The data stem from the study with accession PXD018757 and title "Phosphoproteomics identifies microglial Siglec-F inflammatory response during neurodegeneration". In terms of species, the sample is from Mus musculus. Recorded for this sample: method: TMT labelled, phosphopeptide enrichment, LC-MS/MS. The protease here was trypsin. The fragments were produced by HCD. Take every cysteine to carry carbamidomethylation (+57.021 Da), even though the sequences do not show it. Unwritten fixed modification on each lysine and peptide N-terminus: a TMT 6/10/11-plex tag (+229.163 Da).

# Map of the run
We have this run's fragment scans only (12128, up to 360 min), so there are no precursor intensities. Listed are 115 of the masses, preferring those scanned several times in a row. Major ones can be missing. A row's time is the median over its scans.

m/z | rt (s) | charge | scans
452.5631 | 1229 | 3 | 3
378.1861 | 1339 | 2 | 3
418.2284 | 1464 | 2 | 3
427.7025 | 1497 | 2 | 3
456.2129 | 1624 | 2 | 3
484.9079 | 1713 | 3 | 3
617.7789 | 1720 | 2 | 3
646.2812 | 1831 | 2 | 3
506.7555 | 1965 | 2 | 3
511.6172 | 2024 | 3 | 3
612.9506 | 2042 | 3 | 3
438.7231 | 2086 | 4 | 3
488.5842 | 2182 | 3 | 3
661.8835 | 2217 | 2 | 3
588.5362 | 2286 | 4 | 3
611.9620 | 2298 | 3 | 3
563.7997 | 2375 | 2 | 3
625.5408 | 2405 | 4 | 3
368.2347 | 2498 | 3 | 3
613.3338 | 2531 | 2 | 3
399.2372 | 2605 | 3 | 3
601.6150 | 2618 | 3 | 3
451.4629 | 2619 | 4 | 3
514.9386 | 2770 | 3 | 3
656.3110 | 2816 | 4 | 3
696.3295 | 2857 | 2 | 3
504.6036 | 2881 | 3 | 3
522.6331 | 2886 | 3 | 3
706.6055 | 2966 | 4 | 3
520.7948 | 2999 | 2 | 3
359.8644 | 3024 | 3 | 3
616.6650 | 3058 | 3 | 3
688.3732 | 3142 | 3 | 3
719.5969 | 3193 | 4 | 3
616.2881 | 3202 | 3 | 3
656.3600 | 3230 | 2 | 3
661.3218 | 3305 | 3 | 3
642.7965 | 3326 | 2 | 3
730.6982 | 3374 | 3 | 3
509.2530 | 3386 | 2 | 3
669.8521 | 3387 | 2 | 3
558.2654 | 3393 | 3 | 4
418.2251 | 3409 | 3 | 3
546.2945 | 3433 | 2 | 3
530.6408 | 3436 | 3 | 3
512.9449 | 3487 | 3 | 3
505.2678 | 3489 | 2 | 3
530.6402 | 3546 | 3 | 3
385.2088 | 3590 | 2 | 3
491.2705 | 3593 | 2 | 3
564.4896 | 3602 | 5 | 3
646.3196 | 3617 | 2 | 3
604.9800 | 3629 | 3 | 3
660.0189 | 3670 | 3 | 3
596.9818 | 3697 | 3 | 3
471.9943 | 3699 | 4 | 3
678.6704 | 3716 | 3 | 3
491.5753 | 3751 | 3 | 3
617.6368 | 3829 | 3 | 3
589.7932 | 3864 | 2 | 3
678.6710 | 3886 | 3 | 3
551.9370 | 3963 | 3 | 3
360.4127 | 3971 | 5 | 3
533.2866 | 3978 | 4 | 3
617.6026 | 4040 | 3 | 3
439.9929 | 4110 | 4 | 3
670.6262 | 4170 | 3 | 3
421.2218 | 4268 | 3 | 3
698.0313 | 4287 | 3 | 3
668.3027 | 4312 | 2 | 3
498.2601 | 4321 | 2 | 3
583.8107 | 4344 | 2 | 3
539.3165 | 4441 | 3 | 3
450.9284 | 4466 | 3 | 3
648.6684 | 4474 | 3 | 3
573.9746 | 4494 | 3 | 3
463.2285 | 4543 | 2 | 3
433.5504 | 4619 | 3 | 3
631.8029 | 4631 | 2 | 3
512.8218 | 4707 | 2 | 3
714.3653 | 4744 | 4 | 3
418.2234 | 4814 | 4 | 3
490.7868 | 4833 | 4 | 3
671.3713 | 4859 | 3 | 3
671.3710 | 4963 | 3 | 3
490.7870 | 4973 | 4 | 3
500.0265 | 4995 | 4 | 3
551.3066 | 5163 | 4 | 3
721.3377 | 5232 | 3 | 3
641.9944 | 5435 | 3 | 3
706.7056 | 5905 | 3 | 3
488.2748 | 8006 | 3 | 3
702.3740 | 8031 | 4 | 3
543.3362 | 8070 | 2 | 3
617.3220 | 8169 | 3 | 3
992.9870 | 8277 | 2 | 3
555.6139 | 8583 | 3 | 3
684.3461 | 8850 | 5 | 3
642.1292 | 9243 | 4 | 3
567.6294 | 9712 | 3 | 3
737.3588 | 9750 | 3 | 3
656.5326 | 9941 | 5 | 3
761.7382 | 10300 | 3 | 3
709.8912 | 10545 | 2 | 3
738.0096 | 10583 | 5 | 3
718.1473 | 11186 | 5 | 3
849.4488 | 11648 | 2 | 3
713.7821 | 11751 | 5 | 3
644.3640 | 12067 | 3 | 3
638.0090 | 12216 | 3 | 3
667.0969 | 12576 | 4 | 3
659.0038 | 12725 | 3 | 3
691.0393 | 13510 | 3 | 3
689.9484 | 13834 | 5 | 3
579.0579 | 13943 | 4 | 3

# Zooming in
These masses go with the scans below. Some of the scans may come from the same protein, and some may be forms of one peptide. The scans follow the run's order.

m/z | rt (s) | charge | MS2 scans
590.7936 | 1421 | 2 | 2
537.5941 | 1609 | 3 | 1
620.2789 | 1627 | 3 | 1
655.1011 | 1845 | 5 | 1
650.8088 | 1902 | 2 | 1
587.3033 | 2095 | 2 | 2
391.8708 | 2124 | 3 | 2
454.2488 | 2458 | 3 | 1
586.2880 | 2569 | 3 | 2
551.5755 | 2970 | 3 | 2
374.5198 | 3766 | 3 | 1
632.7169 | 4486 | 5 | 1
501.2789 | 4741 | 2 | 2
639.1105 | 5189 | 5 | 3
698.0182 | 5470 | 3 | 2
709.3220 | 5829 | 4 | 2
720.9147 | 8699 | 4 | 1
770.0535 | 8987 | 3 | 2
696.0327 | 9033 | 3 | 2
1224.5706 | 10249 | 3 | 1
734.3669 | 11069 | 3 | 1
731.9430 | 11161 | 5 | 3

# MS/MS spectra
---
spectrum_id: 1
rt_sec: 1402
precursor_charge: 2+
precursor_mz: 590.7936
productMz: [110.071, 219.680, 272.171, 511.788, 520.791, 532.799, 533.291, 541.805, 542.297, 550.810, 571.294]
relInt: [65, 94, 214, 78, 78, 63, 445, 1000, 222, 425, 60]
Suggested sequence: RGS(+79.97)NQGPR (confidence 90%)
Ions assigned: {"y2": 272.171, "parent-98^2": 541.805, "y5": 571.294}

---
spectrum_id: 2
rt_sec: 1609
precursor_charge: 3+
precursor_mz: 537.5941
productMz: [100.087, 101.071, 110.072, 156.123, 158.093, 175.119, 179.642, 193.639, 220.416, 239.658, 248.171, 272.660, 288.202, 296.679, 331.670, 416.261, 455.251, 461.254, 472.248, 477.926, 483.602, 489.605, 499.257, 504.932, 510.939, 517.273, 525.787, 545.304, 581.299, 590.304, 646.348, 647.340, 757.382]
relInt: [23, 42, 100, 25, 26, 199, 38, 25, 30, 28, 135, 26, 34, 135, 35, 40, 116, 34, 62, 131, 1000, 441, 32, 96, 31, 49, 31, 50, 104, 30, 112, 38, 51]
Suggested sequence: RHS(+79.97)M(+15.99)QTEQIR (confidence 99%)
Ions assigned: {"immonium Q": 101.071, "immonium H": 110.072, "y1-17": 158.093, "y1": 175.119, "b1^2": 193.639, "y2": 288.202, "b3-98^2": 296.679, "y3": 416.261, "parent-98^3": 504.932, "y4": 545.304, "y5": 646.348, "y6-17": 757.382}

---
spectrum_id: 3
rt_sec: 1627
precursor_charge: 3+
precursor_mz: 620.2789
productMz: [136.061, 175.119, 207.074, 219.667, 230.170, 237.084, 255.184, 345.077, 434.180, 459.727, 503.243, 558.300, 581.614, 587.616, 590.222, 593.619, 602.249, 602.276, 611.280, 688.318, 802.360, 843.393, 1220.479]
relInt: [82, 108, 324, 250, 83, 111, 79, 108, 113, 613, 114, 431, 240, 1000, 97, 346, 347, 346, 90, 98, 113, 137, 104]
Suggested sequence: SSGGREDSES(+79.97)PGTQR (confidence 90%)
Ions assigned: {"y1": 175.119, "intact tag": 230.170, "b7^2": 459.727, "b8^2": 503.243, "y5": 558.300, "parent-98^3": 587.616, "b10-98^2": 602.276, "y8-98": 843.393}

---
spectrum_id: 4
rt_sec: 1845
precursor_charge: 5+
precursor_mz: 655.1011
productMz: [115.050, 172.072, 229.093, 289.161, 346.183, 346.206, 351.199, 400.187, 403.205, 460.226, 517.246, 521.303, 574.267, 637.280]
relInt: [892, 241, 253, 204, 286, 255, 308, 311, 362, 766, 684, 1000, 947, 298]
Suggested sequence: AHT(+79.97)PTPGIYMGRPTHSGGGGGGGGGGGGGGGGGGGR (confidence 50%); alternatively AHTPT(+79.97)PGIYMGRPTHSGGGGGGGGGGGGGGGGGGGR (confidence 5%); alternatively other (confidence 45%)
Ions assigned (first sequence): {"GG internal": 115.050, "GGG internal": 172.072, "GGGG internal": 229.093, "y3": 289.161, "y4": 346.183, "b5-18^2": 400.187, "y5": 403.205, "y6": 460.226, "y7": 517.246, "b3-98": 521.303, "y8": 574.267}

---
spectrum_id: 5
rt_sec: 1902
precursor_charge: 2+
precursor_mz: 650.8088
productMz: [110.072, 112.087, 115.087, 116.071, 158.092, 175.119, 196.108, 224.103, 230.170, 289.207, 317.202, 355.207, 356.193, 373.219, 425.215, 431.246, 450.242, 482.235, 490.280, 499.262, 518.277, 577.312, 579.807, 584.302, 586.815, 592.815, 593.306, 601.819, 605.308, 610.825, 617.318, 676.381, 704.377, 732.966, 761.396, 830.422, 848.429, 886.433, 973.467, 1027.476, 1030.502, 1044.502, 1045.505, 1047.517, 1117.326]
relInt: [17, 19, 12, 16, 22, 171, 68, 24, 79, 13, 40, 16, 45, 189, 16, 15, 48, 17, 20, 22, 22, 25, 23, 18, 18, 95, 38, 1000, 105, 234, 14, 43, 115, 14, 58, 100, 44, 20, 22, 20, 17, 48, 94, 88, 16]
Suggested sequence: SNSSVGS(+79.97)PTR (confidence 98%)
Ions assigned: {"immonium R-17": 112.087, "y1-17": 158.092, "y1": 175.119, "intact tag": 230.170, "a1": 289.207, "b1": 317.202, "y3-18": 355.207, "y3-17": 356.193, "y3": 373.219, "b2": 431.246, "a3": 490.280, "y5-98": 499.262, "b3": 518.277, "a4": 577.312, "parent-98^2": 601.819, "b4": 605.308, "a5": 676.381, "b5": 704.377, "b6": 761.396, "b7-98": 830.422, "y9-98": 886.433}

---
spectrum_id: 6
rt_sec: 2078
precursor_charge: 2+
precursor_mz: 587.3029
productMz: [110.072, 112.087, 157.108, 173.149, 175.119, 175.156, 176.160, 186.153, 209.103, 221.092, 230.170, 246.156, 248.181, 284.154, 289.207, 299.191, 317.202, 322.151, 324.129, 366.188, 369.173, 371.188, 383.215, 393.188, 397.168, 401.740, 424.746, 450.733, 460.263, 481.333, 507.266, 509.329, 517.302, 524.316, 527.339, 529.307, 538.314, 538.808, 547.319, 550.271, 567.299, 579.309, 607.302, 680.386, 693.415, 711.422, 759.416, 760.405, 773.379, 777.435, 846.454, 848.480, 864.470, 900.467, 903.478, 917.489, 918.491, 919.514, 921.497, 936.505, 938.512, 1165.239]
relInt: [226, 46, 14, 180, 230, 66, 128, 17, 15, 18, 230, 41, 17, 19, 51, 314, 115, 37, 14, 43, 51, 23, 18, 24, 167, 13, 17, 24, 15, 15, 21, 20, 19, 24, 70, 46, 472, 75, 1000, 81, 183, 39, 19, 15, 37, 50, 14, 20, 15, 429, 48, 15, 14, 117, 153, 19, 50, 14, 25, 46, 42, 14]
Suggested sequence: S(+79.97)PLPSHAR (confidence 99%)
Ions assigned: {"immonium H": 110.072, "immonium R-17": 112.087, "y1-18": 157.108, "y1": 175.119, "intact tag": 230.170, "y2": 246.156, "y5^2": 284.154, "PSH internal": 322.151, "y3-17": 366.188, "a1": 369.173, "y3": 383.215, "PSHA internal": 393.188, "b1": 397.168, "b3-98": 509.329, "parent-98^2": 538.314, "y5-17": 550.271, "y5": 567.299, "a3": 579.309, "b3": 607.302, "y6": 680.386, "b5-98": 693.415, "y7-17": 760.405, "b5-18": 773.379, "y7": 777.435}

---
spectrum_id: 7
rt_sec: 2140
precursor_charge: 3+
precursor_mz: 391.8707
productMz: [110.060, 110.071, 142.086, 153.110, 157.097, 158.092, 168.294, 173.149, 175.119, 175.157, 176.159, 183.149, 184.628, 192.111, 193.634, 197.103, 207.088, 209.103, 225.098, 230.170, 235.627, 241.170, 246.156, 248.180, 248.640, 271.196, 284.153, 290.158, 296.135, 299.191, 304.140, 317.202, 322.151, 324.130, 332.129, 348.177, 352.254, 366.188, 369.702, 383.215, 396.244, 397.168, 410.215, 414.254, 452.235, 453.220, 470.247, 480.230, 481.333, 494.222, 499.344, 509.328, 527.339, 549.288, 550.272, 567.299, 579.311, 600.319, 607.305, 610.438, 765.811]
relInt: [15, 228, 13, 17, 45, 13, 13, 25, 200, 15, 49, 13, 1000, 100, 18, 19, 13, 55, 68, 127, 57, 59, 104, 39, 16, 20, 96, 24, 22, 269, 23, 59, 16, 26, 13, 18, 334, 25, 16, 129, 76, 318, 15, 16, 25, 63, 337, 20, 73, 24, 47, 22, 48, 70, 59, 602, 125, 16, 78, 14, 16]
The same neutral mass as scan 6, in a different charge state. The peaks in common include that scan's b1, b3, y1, y2, y3, y5 and y5^2.
Suggested sequence: S(+79.97)PLPSHAR (confidence 99%)
Ions assigned: {"immonium H": 110.071, "y1-17": 158.092, "y1": 175.119, "y3^2": 192.111, "SH-28 internal": 197.103, "SH-18 internal": 207.088, "HA internal": 209.103, "SH internal": 225.098, "intact tag": 230.170, "y4^2": 235.627, "y2": 246.156, "y5^2": 284.153, "SHA internal": 296.135, "PSH-18 internal": 304.140, "PSH internal": 322.151, "y3-17": 366.188, "y3": 383.215, "b2-98": 396.244, "b1": 397.168, "y4-18": 452.235, "y4-17": 453.220, "y4": 470.247, "b2": 494.222, "b3-98": 509.328, "y5-18": 549.288, "y5-17": 550.272, "y5": 567.299, "a3": 579.311, "b3": 607.305}

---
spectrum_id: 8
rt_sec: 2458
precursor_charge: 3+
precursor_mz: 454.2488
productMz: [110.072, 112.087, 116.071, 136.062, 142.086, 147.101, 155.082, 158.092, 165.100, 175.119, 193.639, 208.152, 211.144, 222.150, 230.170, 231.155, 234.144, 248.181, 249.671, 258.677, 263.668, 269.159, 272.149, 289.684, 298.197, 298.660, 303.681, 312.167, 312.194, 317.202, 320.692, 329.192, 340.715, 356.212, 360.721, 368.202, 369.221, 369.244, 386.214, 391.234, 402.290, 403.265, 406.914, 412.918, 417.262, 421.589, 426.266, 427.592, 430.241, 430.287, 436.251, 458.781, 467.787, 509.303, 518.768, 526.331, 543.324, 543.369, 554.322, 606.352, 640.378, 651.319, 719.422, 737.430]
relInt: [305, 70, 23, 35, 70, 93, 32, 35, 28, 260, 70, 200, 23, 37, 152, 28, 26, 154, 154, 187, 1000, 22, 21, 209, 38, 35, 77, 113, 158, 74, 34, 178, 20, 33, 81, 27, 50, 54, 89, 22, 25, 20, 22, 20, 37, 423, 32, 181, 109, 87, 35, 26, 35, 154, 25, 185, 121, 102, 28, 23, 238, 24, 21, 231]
Suggested sequence: RGT(+79.97)PPLTPGR (confidence 99%)
Ions assigned: {"immonium R-17": 112.087, "PG internal": 155.082, "y1-17": 158.092, "y3^2": 165.100, "y1": 175.119, "b1^2": 193.639, "PL internal": 211.144, "b2^2": 222.150, "intact tag": 230.170, "b3-98^2": 263.668, "y3-17": 312.167, "b4-98^2": 312.194, "y6^2": 320.692, "y3": 329.192, "b5-98^2": 360.721, "y7^2": 369.221, "b6-98^2": 417.262, "parent-98^3": 421.589, "b2-17": 426.266, "y4": 430.241, "b7-98^2": 467.787, "b3-98": 526.331, "y5": 543.324, "y6": 640.378, "y7-18": 719.422, "y7": 737.430}

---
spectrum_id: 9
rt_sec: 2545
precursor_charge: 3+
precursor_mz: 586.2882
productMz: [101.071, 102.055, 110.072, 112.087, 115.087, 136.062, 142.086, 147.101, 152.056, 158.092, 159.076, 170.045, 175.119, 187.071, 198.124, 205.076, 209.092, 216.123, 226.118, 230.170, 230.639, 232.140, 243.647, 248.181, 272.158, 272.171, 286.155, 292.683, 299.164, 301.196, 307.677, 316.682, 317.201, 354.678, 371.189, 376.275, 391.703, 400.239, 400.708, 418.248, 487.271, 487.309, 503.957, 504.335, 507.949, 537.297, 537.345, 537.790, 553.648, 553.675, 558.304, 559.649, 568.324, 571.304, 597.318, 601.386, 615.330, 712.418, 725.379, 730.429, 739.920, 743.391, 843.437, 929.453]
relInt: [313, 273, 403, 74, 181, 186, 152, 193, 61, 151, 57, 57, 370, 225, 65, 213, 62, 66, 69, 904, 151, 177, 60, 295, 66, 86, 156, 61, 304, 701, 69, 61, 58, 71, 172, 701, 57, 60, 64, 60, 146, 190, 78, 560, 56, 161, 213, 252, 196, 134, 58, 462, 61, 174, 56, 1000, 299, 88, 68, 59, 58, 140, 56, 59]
Suggested sequence: STS(+79.97)QQGEEPQK (confidence 95%)
Ions assigned: {"immonium Q": 101.071, "immonium E": 102.055, "intact tag": 230.170, "y3-17^2": 292.683, "y3^2": 301.196, "b1": 317.201, "y1": 376.275, "b2-18": 400.239, "b2": 418.248, "b3-98": 487.271, "y2-17": 487.309, "y2": 504.335, "y3": 601.386, "b4-98": 615.330, "y4-18": 712.418, "y4": 730.429, "b5-98": 743.391, "b7-98": 929.453}

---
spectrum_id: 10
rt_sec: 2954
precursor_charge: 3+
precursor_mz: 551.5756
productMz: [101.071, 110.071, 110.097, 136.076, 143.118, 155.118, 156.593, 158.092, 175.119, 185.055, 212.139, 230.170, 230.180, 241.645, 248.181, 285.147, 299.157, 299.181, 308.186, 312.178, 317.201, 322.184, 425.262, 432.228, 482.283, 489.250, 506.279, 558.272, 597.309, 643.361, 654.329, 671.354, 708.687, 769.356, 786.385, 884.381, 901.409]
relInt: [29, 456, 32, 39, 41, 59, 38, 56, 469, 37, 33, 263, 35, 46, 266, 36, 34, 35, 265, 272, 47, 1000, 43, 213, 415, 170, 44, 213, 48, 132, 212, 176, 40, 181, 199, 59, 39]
Suggested sequence: SDGS(+79.97)LDDGDGIHR (confidence 99%)
Ions assigned: {"immonium H": 110.071, "y2^2": 156.593, "y1-17": 158.092, "y1": 175.119, "intact tag": 230.170, "y4^2": 241.645, "y5^2": 299.157, "y2": 312.178, "b1": 317.201, "y3": 425.262, "b2": 432.228, "y4": 482.283, "b3": 489.250, "b4-98": 558.272, "y5": 597.309, "y6": 654.329, "b5-98": 671.354, "y7": 769.356, "b6-98": 786.385, "y8": 884.381, "b7-98": 901.409}

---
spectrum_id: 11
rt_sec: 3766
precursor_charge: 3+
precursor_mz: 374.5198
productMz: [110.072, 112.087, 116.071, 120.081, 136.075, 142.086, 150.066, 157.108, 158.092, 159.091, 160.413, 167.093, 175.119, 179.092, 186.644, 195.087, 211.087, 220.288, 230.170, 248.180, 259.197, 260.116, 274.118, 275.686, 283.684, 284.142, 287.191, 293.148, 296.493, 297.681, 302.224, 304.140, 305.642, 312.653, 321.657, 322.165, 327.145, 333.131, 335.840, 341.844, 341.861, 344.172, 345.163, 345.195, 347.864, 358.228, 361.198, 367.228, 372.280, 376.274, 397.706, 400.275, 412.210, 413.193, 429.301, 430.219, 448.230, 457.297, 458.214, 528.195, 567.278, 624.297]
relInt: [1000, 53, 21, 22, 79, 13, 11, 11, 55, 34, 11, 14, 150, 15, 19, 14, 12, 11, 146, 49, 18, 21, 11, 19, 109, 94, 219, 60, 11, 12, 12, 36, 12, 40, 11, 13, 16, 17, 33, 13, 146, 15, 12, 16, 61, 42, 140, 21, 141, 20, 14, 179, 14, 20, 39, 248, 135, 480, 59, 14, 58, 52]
Suggested sequence: GLGHS(+79.97)WR (confidence 99%)
Ions assigned: {"immonium H": 110.072, "immonium R-17": 112.087, "y1-18": 157.108, "y1-17": 158.092, "immonium W": 159.091, "GH-28 internal": 167.093, "y1": 175.119, "GH internal": 195.087, "intact tag": 230.170, "a1": 259.197, "y4-98^2": 284.142, "b1": 287.191, "b4^2": 297.681, "y5-98^2": 312.653, "y4^2": 333.131, "parent-98^3": 341.861, "y2-17": 344.172, "y2": 361.198, "a2": 372.280, "b2": 400.275, "a3": 429.301, "y3-98": 430.219, "b3": 457.297, "y3": 528.195, "y4-98": 567.278, "y5-98": 624.297}

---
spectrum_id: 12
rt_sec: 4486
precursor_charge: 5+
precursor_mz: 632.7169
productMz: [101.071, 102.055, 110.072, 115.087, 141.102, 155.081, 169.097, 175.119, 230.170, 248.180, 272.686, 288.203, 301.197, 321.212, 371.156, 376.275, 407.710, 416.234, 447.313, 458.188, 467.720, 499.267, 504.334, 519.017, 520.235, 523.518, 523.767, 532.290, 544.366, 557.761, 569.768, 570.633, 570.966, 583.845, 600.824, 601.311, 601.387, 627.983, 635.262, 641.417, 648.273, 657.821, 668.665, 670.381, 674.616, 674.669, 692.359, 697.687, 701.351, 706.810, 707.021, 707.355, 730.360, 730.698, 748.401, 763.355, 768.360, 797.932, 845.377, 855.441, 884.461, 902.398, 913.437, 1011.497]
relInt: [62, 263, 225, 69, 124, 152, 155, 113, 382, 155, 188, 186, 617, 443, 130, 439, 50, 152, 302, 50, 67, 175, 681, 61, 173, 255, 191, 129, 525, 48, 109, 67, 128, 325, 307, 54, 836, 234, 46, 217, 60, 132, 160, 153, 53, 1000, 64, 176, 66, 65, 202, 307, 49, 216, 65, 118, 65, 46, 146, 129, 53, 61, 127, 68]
Suggested sequence: NEY(+79.97)QGGAFVEIFS(+79.97)AQGKNPGAK (confidence 60%); alternatively other (confidence 40%)
Ions assigned: {"immonium Q": 101.071, "immonium E": 102.055, "intact tag": 230.170, "y4^2": 301.197, "y1": 376.275, "y2": 447.313, "y10^3": 499.267, "y3": 504.334, "y4": 601.387, "y10^2": 748.401}

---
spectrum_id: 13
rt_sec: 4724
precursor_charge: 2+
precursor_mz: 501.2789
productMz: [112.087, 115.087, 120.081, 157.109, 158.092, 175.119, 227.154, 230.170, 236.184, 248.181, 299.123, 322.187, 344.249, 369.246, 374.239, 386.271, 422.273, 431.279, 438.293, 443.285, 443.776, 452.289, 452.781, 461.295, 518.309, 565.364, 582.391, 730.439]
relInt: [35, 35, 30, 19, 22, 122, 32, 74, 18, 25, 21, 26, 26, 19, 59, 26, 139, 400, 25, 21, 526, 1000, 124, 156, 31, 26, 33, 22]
Suggested sequence: not identified

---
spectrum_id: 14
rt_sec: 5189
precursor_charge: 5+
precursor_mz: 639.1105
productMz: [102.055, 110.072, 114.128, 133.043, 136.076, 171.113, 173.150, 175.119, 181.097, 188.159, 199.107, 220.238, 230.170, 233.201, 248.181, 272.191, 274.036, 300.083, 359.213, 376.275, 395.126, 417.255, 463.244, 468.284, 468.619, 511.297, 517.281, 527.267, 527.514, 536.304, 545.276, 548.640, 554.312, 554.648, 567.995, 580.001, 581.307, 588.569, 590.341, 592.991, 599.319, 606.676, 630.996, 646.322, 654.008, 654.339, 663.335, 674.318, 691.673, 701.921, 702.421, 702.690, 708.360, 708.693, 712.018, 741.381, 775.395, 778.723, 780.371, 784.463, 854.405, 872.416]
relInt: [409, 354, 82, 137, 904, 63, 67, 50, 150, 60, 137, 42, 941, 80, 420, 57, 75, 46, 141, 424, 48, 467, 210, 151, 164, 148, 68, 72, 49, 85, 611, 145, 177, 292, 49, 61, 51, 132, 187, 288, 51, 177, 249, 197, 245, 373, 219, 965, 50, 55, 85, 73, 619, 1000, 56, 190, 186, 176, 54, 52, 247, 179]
Suggested sequence: EGEEPTVYS(+79.97)DDEEPKDETARK (confidence 65%); alternatively EGEEPTVY(+79.97)SDDEEPKDETARK (confidence 30%)
Ions assigned (first sequence): {"immonium E": 102.055, "immonium Y": 136.076, "intact tag": 230.170, "b1": 359.213, "y1": 376.275, "y5^2": 417.255, "y8^3": 468.284, "y8^3 iso1": 468.619, "y9^3": 511.297, "a3": 517.281, "b3-18": 527.267, "b3": 545.276, "y10^3": 554.312, "y10^3 iso1": 554.648, "y12^3": 630.996, "a4": 646.322, "b4": 674.318, "y8^2": 701.921, "y8^2 iso1": 702.421, "b6-18": 854.405, "b6": 872.416}

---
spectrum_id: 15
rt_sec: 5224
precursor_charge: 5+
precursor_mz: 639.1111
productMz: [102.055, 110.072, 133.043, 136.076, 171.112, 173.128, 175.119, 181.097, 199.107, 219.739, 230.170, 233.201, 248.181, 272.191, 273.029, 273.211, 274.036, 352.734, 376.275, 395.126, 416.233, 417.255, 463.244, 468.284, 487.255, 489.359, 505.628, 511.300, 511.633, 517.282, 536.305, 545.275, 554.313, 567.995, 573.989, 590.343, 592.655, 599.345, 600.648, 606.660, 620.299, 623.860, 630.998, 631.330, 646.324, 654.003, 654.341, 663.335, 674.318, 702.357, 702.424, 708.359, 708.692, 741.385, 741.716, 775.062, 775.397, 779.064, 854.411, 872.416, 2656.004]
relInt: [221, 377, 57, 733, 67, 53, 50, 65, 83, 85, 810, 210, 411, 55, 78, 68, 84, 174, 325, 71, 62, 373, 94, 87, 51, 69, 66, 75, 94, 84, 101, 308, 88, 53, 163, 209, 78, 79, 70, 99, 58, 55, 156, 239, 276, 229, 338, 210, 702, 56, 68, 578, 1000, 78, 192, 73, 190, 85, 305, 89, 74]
Suggested sequence: EGEEPTVYS(+79.97)DDEEPKDETARK (confidence 60%); alternatively EGEEPTVY(+79.97)SDDEEPKDETARK (confidence 35%)
Ions assigned (first sequence): {"immonium E": 102.055, "immonium Y": 136.076, "intact tag": 230.170, "y4^2": 352.734, "y1": 376.275, "b2": 416.233, "y5^2": 417.255, "y8^3": 468.284, "y9^3": 511.300, "y9^3 iso1": 511.633, "a3": 517.282, "b3": 545.275, "y10^3": 554.313, "y11^3": 592.655, "y12^3": 630.998, "y12^3 iso1": 631.330, "a4": 646.324, "b4": 674.318, "b6-18": 854.411, "b6": 872.416}

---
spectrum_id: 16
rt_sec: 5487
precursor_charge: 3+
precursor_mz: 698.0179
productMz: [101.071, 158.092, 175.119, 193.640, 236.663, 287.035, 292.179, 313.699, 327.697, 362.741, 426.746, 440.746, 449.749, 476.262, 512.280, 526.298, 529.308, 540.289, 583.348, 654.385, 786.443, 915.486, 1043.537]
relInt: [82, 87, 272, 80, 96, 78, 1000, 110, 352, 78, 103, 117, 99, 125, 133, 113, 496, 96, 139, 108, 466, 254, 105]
Suggested sequence: RNT(+79.97)APEAQESGLPSGLR (confidence 99%)
Ions assigned: {"immonium Q": 101.071, "y1-17": 158.092, "y1": 175.119, "b1^2": 193.640, "b3-98^2": 292.179, "b4-98^2": 327.697, "b6-98^2": 440.746, "b7-98^2": 476.262, "y5-17": 512.280, "y5": 529.308, "b8-98^2": 540.289, "b3-98": 583.348, "b4-98": 654.385, "y8": 786.443, "y9": 915.486, "y10": 1043.537}

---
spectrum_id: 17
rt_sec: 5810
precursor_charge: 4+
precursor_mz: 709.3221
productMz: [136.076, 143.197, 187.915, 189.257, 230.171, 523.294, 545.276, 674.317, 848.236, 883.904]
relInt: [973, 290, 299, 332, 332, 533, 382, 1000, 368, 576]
Suggested sequence: EGEEPTVY(+79.97)SDDEEPKDETAR (confidence 35%); alternatively EGEEPT(+79.97)VYSDDEEPKDETAR (confidence 10%); alternatively EGEEPTVYS(+79.97)DDEEPKDETAR (confidence 10%); alternatively other (confidence 45%)
Ions assigned (first sequence): {"immonium Y": 136.076, "intact tag": 230.171, "y7^2": 523.294, "b3": 545.276, "b4": 674.317}

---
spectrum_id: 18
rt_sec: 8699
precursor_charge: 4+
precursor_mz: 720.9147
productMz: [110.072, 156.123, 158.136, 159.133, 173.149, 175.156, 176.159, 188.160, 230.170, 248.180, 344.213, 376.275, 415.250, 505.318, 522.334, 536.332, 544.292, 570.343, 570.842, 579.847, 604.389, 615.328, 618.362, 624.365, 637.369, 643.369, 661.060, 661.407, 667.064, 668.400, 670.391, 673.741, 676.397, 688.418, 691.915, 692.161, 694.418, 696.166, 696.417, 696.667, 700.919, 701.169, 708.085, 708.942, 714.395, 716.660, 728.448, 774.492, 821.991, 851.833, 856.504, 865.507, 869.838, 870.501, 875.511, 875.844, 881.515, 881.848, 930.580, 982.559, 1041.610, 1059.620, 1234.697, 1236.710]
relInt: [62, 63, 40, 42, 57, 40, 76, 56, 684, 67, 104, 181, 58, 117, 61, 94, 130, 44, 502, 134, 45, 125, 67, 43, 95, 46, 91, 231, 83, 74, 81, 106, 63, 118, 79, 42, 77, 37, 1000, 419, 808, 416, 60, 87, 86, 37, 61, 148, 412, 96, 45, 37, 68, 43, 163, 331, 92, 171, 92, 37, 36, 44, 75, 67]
Suggested sequence: NAEAVKS(+79.97)PEKEGVLGVEK (confidence 99%)
Ions assigned: {"intact tag": 230.170, "b1": 344.213, "y1": 376.275, "b2": 415.250, "y2": 505.318, "b6^2": 536.332, "b3": 544.292, "b7-98^2": 570.842, "y3": 604.389, "b4": 615.328, "y4": 661.407, "parent-98^4": 696.417, "parent-98^4 iso1": 696.667, "y9^2": 708.942, "b5": 714.395, "parent-17^4": 716.660, "y5": 774.492, "y11^2": 821.991, "y12-98^2": 856.504, "y7": 930.580, "y8-18": 1041.610, "y8": 1059.620}

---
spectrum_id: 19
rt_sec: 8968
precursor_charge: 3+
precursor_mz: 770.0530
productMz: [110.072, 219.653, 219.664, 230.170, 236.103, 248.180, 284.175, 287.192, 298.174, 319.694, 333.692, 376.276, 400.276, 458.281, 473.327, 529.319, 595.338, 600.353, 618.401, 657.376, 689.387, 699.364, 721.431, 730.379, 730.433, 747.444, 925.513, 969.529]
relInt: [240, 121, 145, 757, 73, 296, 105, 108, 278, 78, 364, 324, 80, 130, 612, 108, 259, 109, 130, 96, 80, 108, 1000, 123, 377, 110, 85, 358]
Suggested sequence: LDHALSS(+79.97)PSSPCEEIK (confidence 50%); alternatively LDHALSSPSS(+79.97)PCEEIK (confidence 15%); alternatively LDHALS(+79.97)SPSSPCEEIK (confidence 15%); alternatively LDHALSSPS(+79.97)SPCEEIK (confidence 10%)
Ions assigned (first sequence): {"immonium H": 110.072, "intact tag": 230.170, "b3^2": 298.174, "b4^2": 333.692, "y1": 376.276, "b2": 458.281, "b3": 595.338, "y3": 618.401, "y4": 747.444}

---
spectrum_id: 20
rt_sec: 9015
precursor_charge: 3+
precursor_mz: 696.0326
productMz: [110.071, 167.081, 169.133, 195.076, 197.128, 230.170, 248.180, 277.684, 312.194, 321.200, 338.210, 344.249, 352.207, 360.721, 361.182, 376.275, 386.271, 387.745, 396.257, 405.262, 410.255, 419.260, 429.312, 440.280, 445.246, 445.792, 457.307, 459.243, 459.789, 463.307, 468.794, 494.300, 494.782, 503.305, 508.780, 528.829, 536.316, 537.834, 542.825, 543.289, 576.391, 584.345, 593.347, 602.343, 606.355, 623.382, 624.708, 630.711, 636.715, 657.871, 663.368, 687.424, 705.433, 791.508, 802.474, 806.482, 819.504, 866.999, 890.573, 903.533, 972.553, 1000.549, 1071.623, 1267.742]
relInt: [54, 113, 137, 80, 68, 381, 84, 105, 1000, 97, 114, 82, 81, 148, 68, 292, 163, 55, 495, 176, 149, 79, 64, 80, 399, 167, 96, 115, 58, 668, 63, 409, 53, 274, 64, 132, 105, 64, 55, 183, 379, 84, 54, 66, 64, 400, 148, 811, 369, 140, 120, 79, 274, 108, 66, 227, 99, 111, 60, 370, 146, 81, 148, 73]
Suggested sequence: RAPS(+79.97)PVVS(+79.97)PTELSK (confidence 99%)
Ions assigned: {"PV-28 internal": 169.133, "PV internal": 197.128, "intact tag": 230.170, "b3^2": 277.684, "b4-98^2": 312.194, "b5-98^2": 360.721, "b4^2": 361.182, "y1": 376.275, "b1": 386.271, "b6-98^2": 410.255, "a2": 429.312, "b2-17": 440.280, "b2": 457.307, "b6^2": 459.243, "b7-98^2": 459.789, "y2": 463.307, "b7^2": 508.780, "y8-98^2": 536.316, "b8-98^2": 543.289, "y3": 576.391, "b4-98": 623.382, "parent-98^3": 663.368, "y4-18": 687.424, "y4": 705.433, "y5": 806.482, "b6-98": 819.504, "y6": 903.533, "y7-98": 972.553, "y8-98": 1071.623, "y10-98": 1267.742}

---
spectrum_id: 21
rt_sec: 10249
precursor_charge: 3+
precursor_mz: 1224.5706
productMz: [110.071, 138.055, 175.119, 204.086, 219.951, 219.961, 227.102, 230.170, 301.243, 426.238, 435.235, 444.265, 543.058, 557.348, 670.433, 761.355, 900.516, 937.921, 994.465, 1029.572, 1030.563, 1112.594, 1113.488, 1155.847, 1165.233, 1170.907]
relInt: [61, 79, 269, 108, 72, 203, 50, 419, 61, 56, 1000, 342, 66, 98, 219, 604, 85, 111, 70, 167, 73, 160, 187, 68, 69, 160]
Suggested sequence: VDIITEEM(+15.99)PENALPS(+79.97)DEDDKDPNDPYR (confidence 90%)
Ions assigned: {"y1": 175.119, "PE internal": 227.102, "intact tag": 230.170, "a1": 301.243, "y3": 435.235, "b2": 444.265, "b3": 557.348, "b4": 670.433, "y6": 761.355, "b6": 900.516, "b7": 1029.572}

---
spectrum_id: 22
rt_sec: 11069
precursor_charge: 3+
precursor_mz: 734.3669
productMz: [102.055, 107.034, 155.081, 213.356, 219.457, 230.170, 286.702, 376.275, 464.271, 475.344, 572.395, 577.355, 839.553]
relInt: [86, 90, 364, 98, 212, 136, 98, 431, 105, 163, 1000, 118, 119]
Suggested sequence: FSIGSDEDDS(+79.97)PGLPVK (confidence 60%); alternatively FSIGS(+79.97)DEDDSPGLPVK (confidence 30%)
Ions assigned (first sequence): {"immonium E": 102.055, "PG internal": 155.081, "intact tag": 230.170, "y3^2": 286.702, "y1": 376.275, "b2": 464.271, "y2": 475.344, "y3": 572.395, "b3": 577.355, "y6": 839.553}

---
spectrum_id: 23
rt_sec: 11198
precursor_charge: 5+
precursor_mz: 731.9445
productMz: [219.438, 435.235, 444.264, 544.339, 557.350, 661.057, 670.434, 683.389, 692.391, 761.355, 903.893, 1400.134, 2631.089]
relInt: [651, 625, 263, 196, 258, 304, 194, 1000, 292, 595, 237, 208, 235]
Suggested sequence: VDIIT(+79.97)EEMPENALPSDEDDKDPNDPYR (confidence 45%); alternatively VDIITEEMPENALPS(+79.97)DEDDKDPNDPYR (confidence 10%); alternatively other (confidence 45%)
Ions assigned (first sequence): {"y3": 435.235, "b2": 444.264, "b3": 557.350, "b4": 670.434, "y6": 761.355}

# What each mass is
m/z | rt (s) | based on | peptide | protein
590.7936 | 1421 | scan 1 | RGS(+79.97)NQGPR | Gpr158
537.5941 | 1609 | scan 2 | RHS(+79.97)M(+15.99)QTEQIR | Ankrd34a
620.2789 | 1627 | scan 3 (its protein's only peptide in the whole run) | SSGGREDSES(+79.97)PGTQR | Jpt1 (rests on one peptide)
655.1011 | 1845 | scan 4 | AHT(+79.97)PTPGIYMGRPTHSGGGGGGGGGGGGGGGGGGGR (uncertain) | Tra2a, if the peptide is right
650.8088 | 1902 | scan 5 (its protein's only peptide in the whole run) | SNSSVGS(+79.97)PTR | Tanc2 (rests on one peptide)
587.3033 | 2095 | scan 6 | S(+79.97)PLPSHAR | Mbp
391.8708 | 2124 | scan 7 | S(+79.97)PLPSHAR | Mbp
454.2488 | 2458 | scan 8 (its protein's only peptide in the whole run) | RGT(+79.97)PPLTPGR | Hcn4 (rests on one peptide)
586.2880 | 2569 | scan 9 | STS(+79.97)QQGEEPQK | Syn3
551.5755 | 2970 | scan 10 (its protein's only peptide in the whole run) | SDGS(+79.97)LDDGDGIHR | Serinc1 (rests on one peptide)
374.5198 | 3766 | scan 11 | GLGHS(+79.97)WR | Gpr158
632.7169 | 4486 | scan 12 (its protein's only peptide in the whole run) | NEY(+79.97)QGGAFVEIFS(+79.97)AQGKNPGAK (uncertain) | Cfap20dc, if the peptide is right (rests on one peptide)
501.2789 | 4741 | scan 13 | unlabelled | -
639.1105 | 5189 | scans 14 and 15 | EGEEPTVYS(+79.97)DDEEPKDETARK (site uncertain) | Pgrmc1
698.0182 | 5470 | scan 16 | RNT(+79.97)APEAQESGLPSGLR | Ankrd34a
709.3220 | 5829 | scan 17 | EGEEPTVY(+79.97)SDDEEPKDETAR (only a guess) | Pgrmc1, if the peptide is right
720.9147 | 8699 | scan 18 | NAEAVKS(+79.97)PEKEGVLGVEK | Ap3d1
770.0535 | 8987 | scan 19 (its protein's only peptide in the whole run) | LDHALSS(+79.97)PSSPCEEIK (site uncertain) | Phyhipl (rests on one peptide)
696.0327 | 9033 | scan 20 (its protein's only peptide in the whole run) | RAPS(+79.97)PVVS(+79.97)PTELSK | Shank2 (rests on one peptide)
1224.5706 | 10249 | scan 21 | VDIITEEM(+15.99)PENALPS(+79.97)DEDDKDPNDPYR | Ap3d1
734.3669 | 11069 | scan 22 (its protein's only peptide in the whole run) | FSIGSDEDDS(+79.97)PGLPVK (site uncertain) | Slc4a3 (rests on one peptide)
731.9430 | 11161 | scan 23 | VDIIT(+79.97)EEMPENALPSDEDDKDPNDPYR (only a guess) | Ap3d1, if the peptide is right

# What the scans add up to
- Scans 1 and 11: 2 peptides of Metabotropic glycine receptor (Gpr158, Q8C419). These scans cover residues 237-251 of its 1200 residues.
- Scans 2 and 16: 2 peptides of Ankyrin repeat domain 34A (Ankrd34a, B2RW11). These scans cover residues 313-329 and 470-479 of its 495 residues.
- Scans 18 and 21: 2 peptides of AP-3 complex subunit delta-1 (Ap3d1, O54774). These scans cover residues 770-796 and 819-836 of its 1199 residues. Scan 23 may belong here too.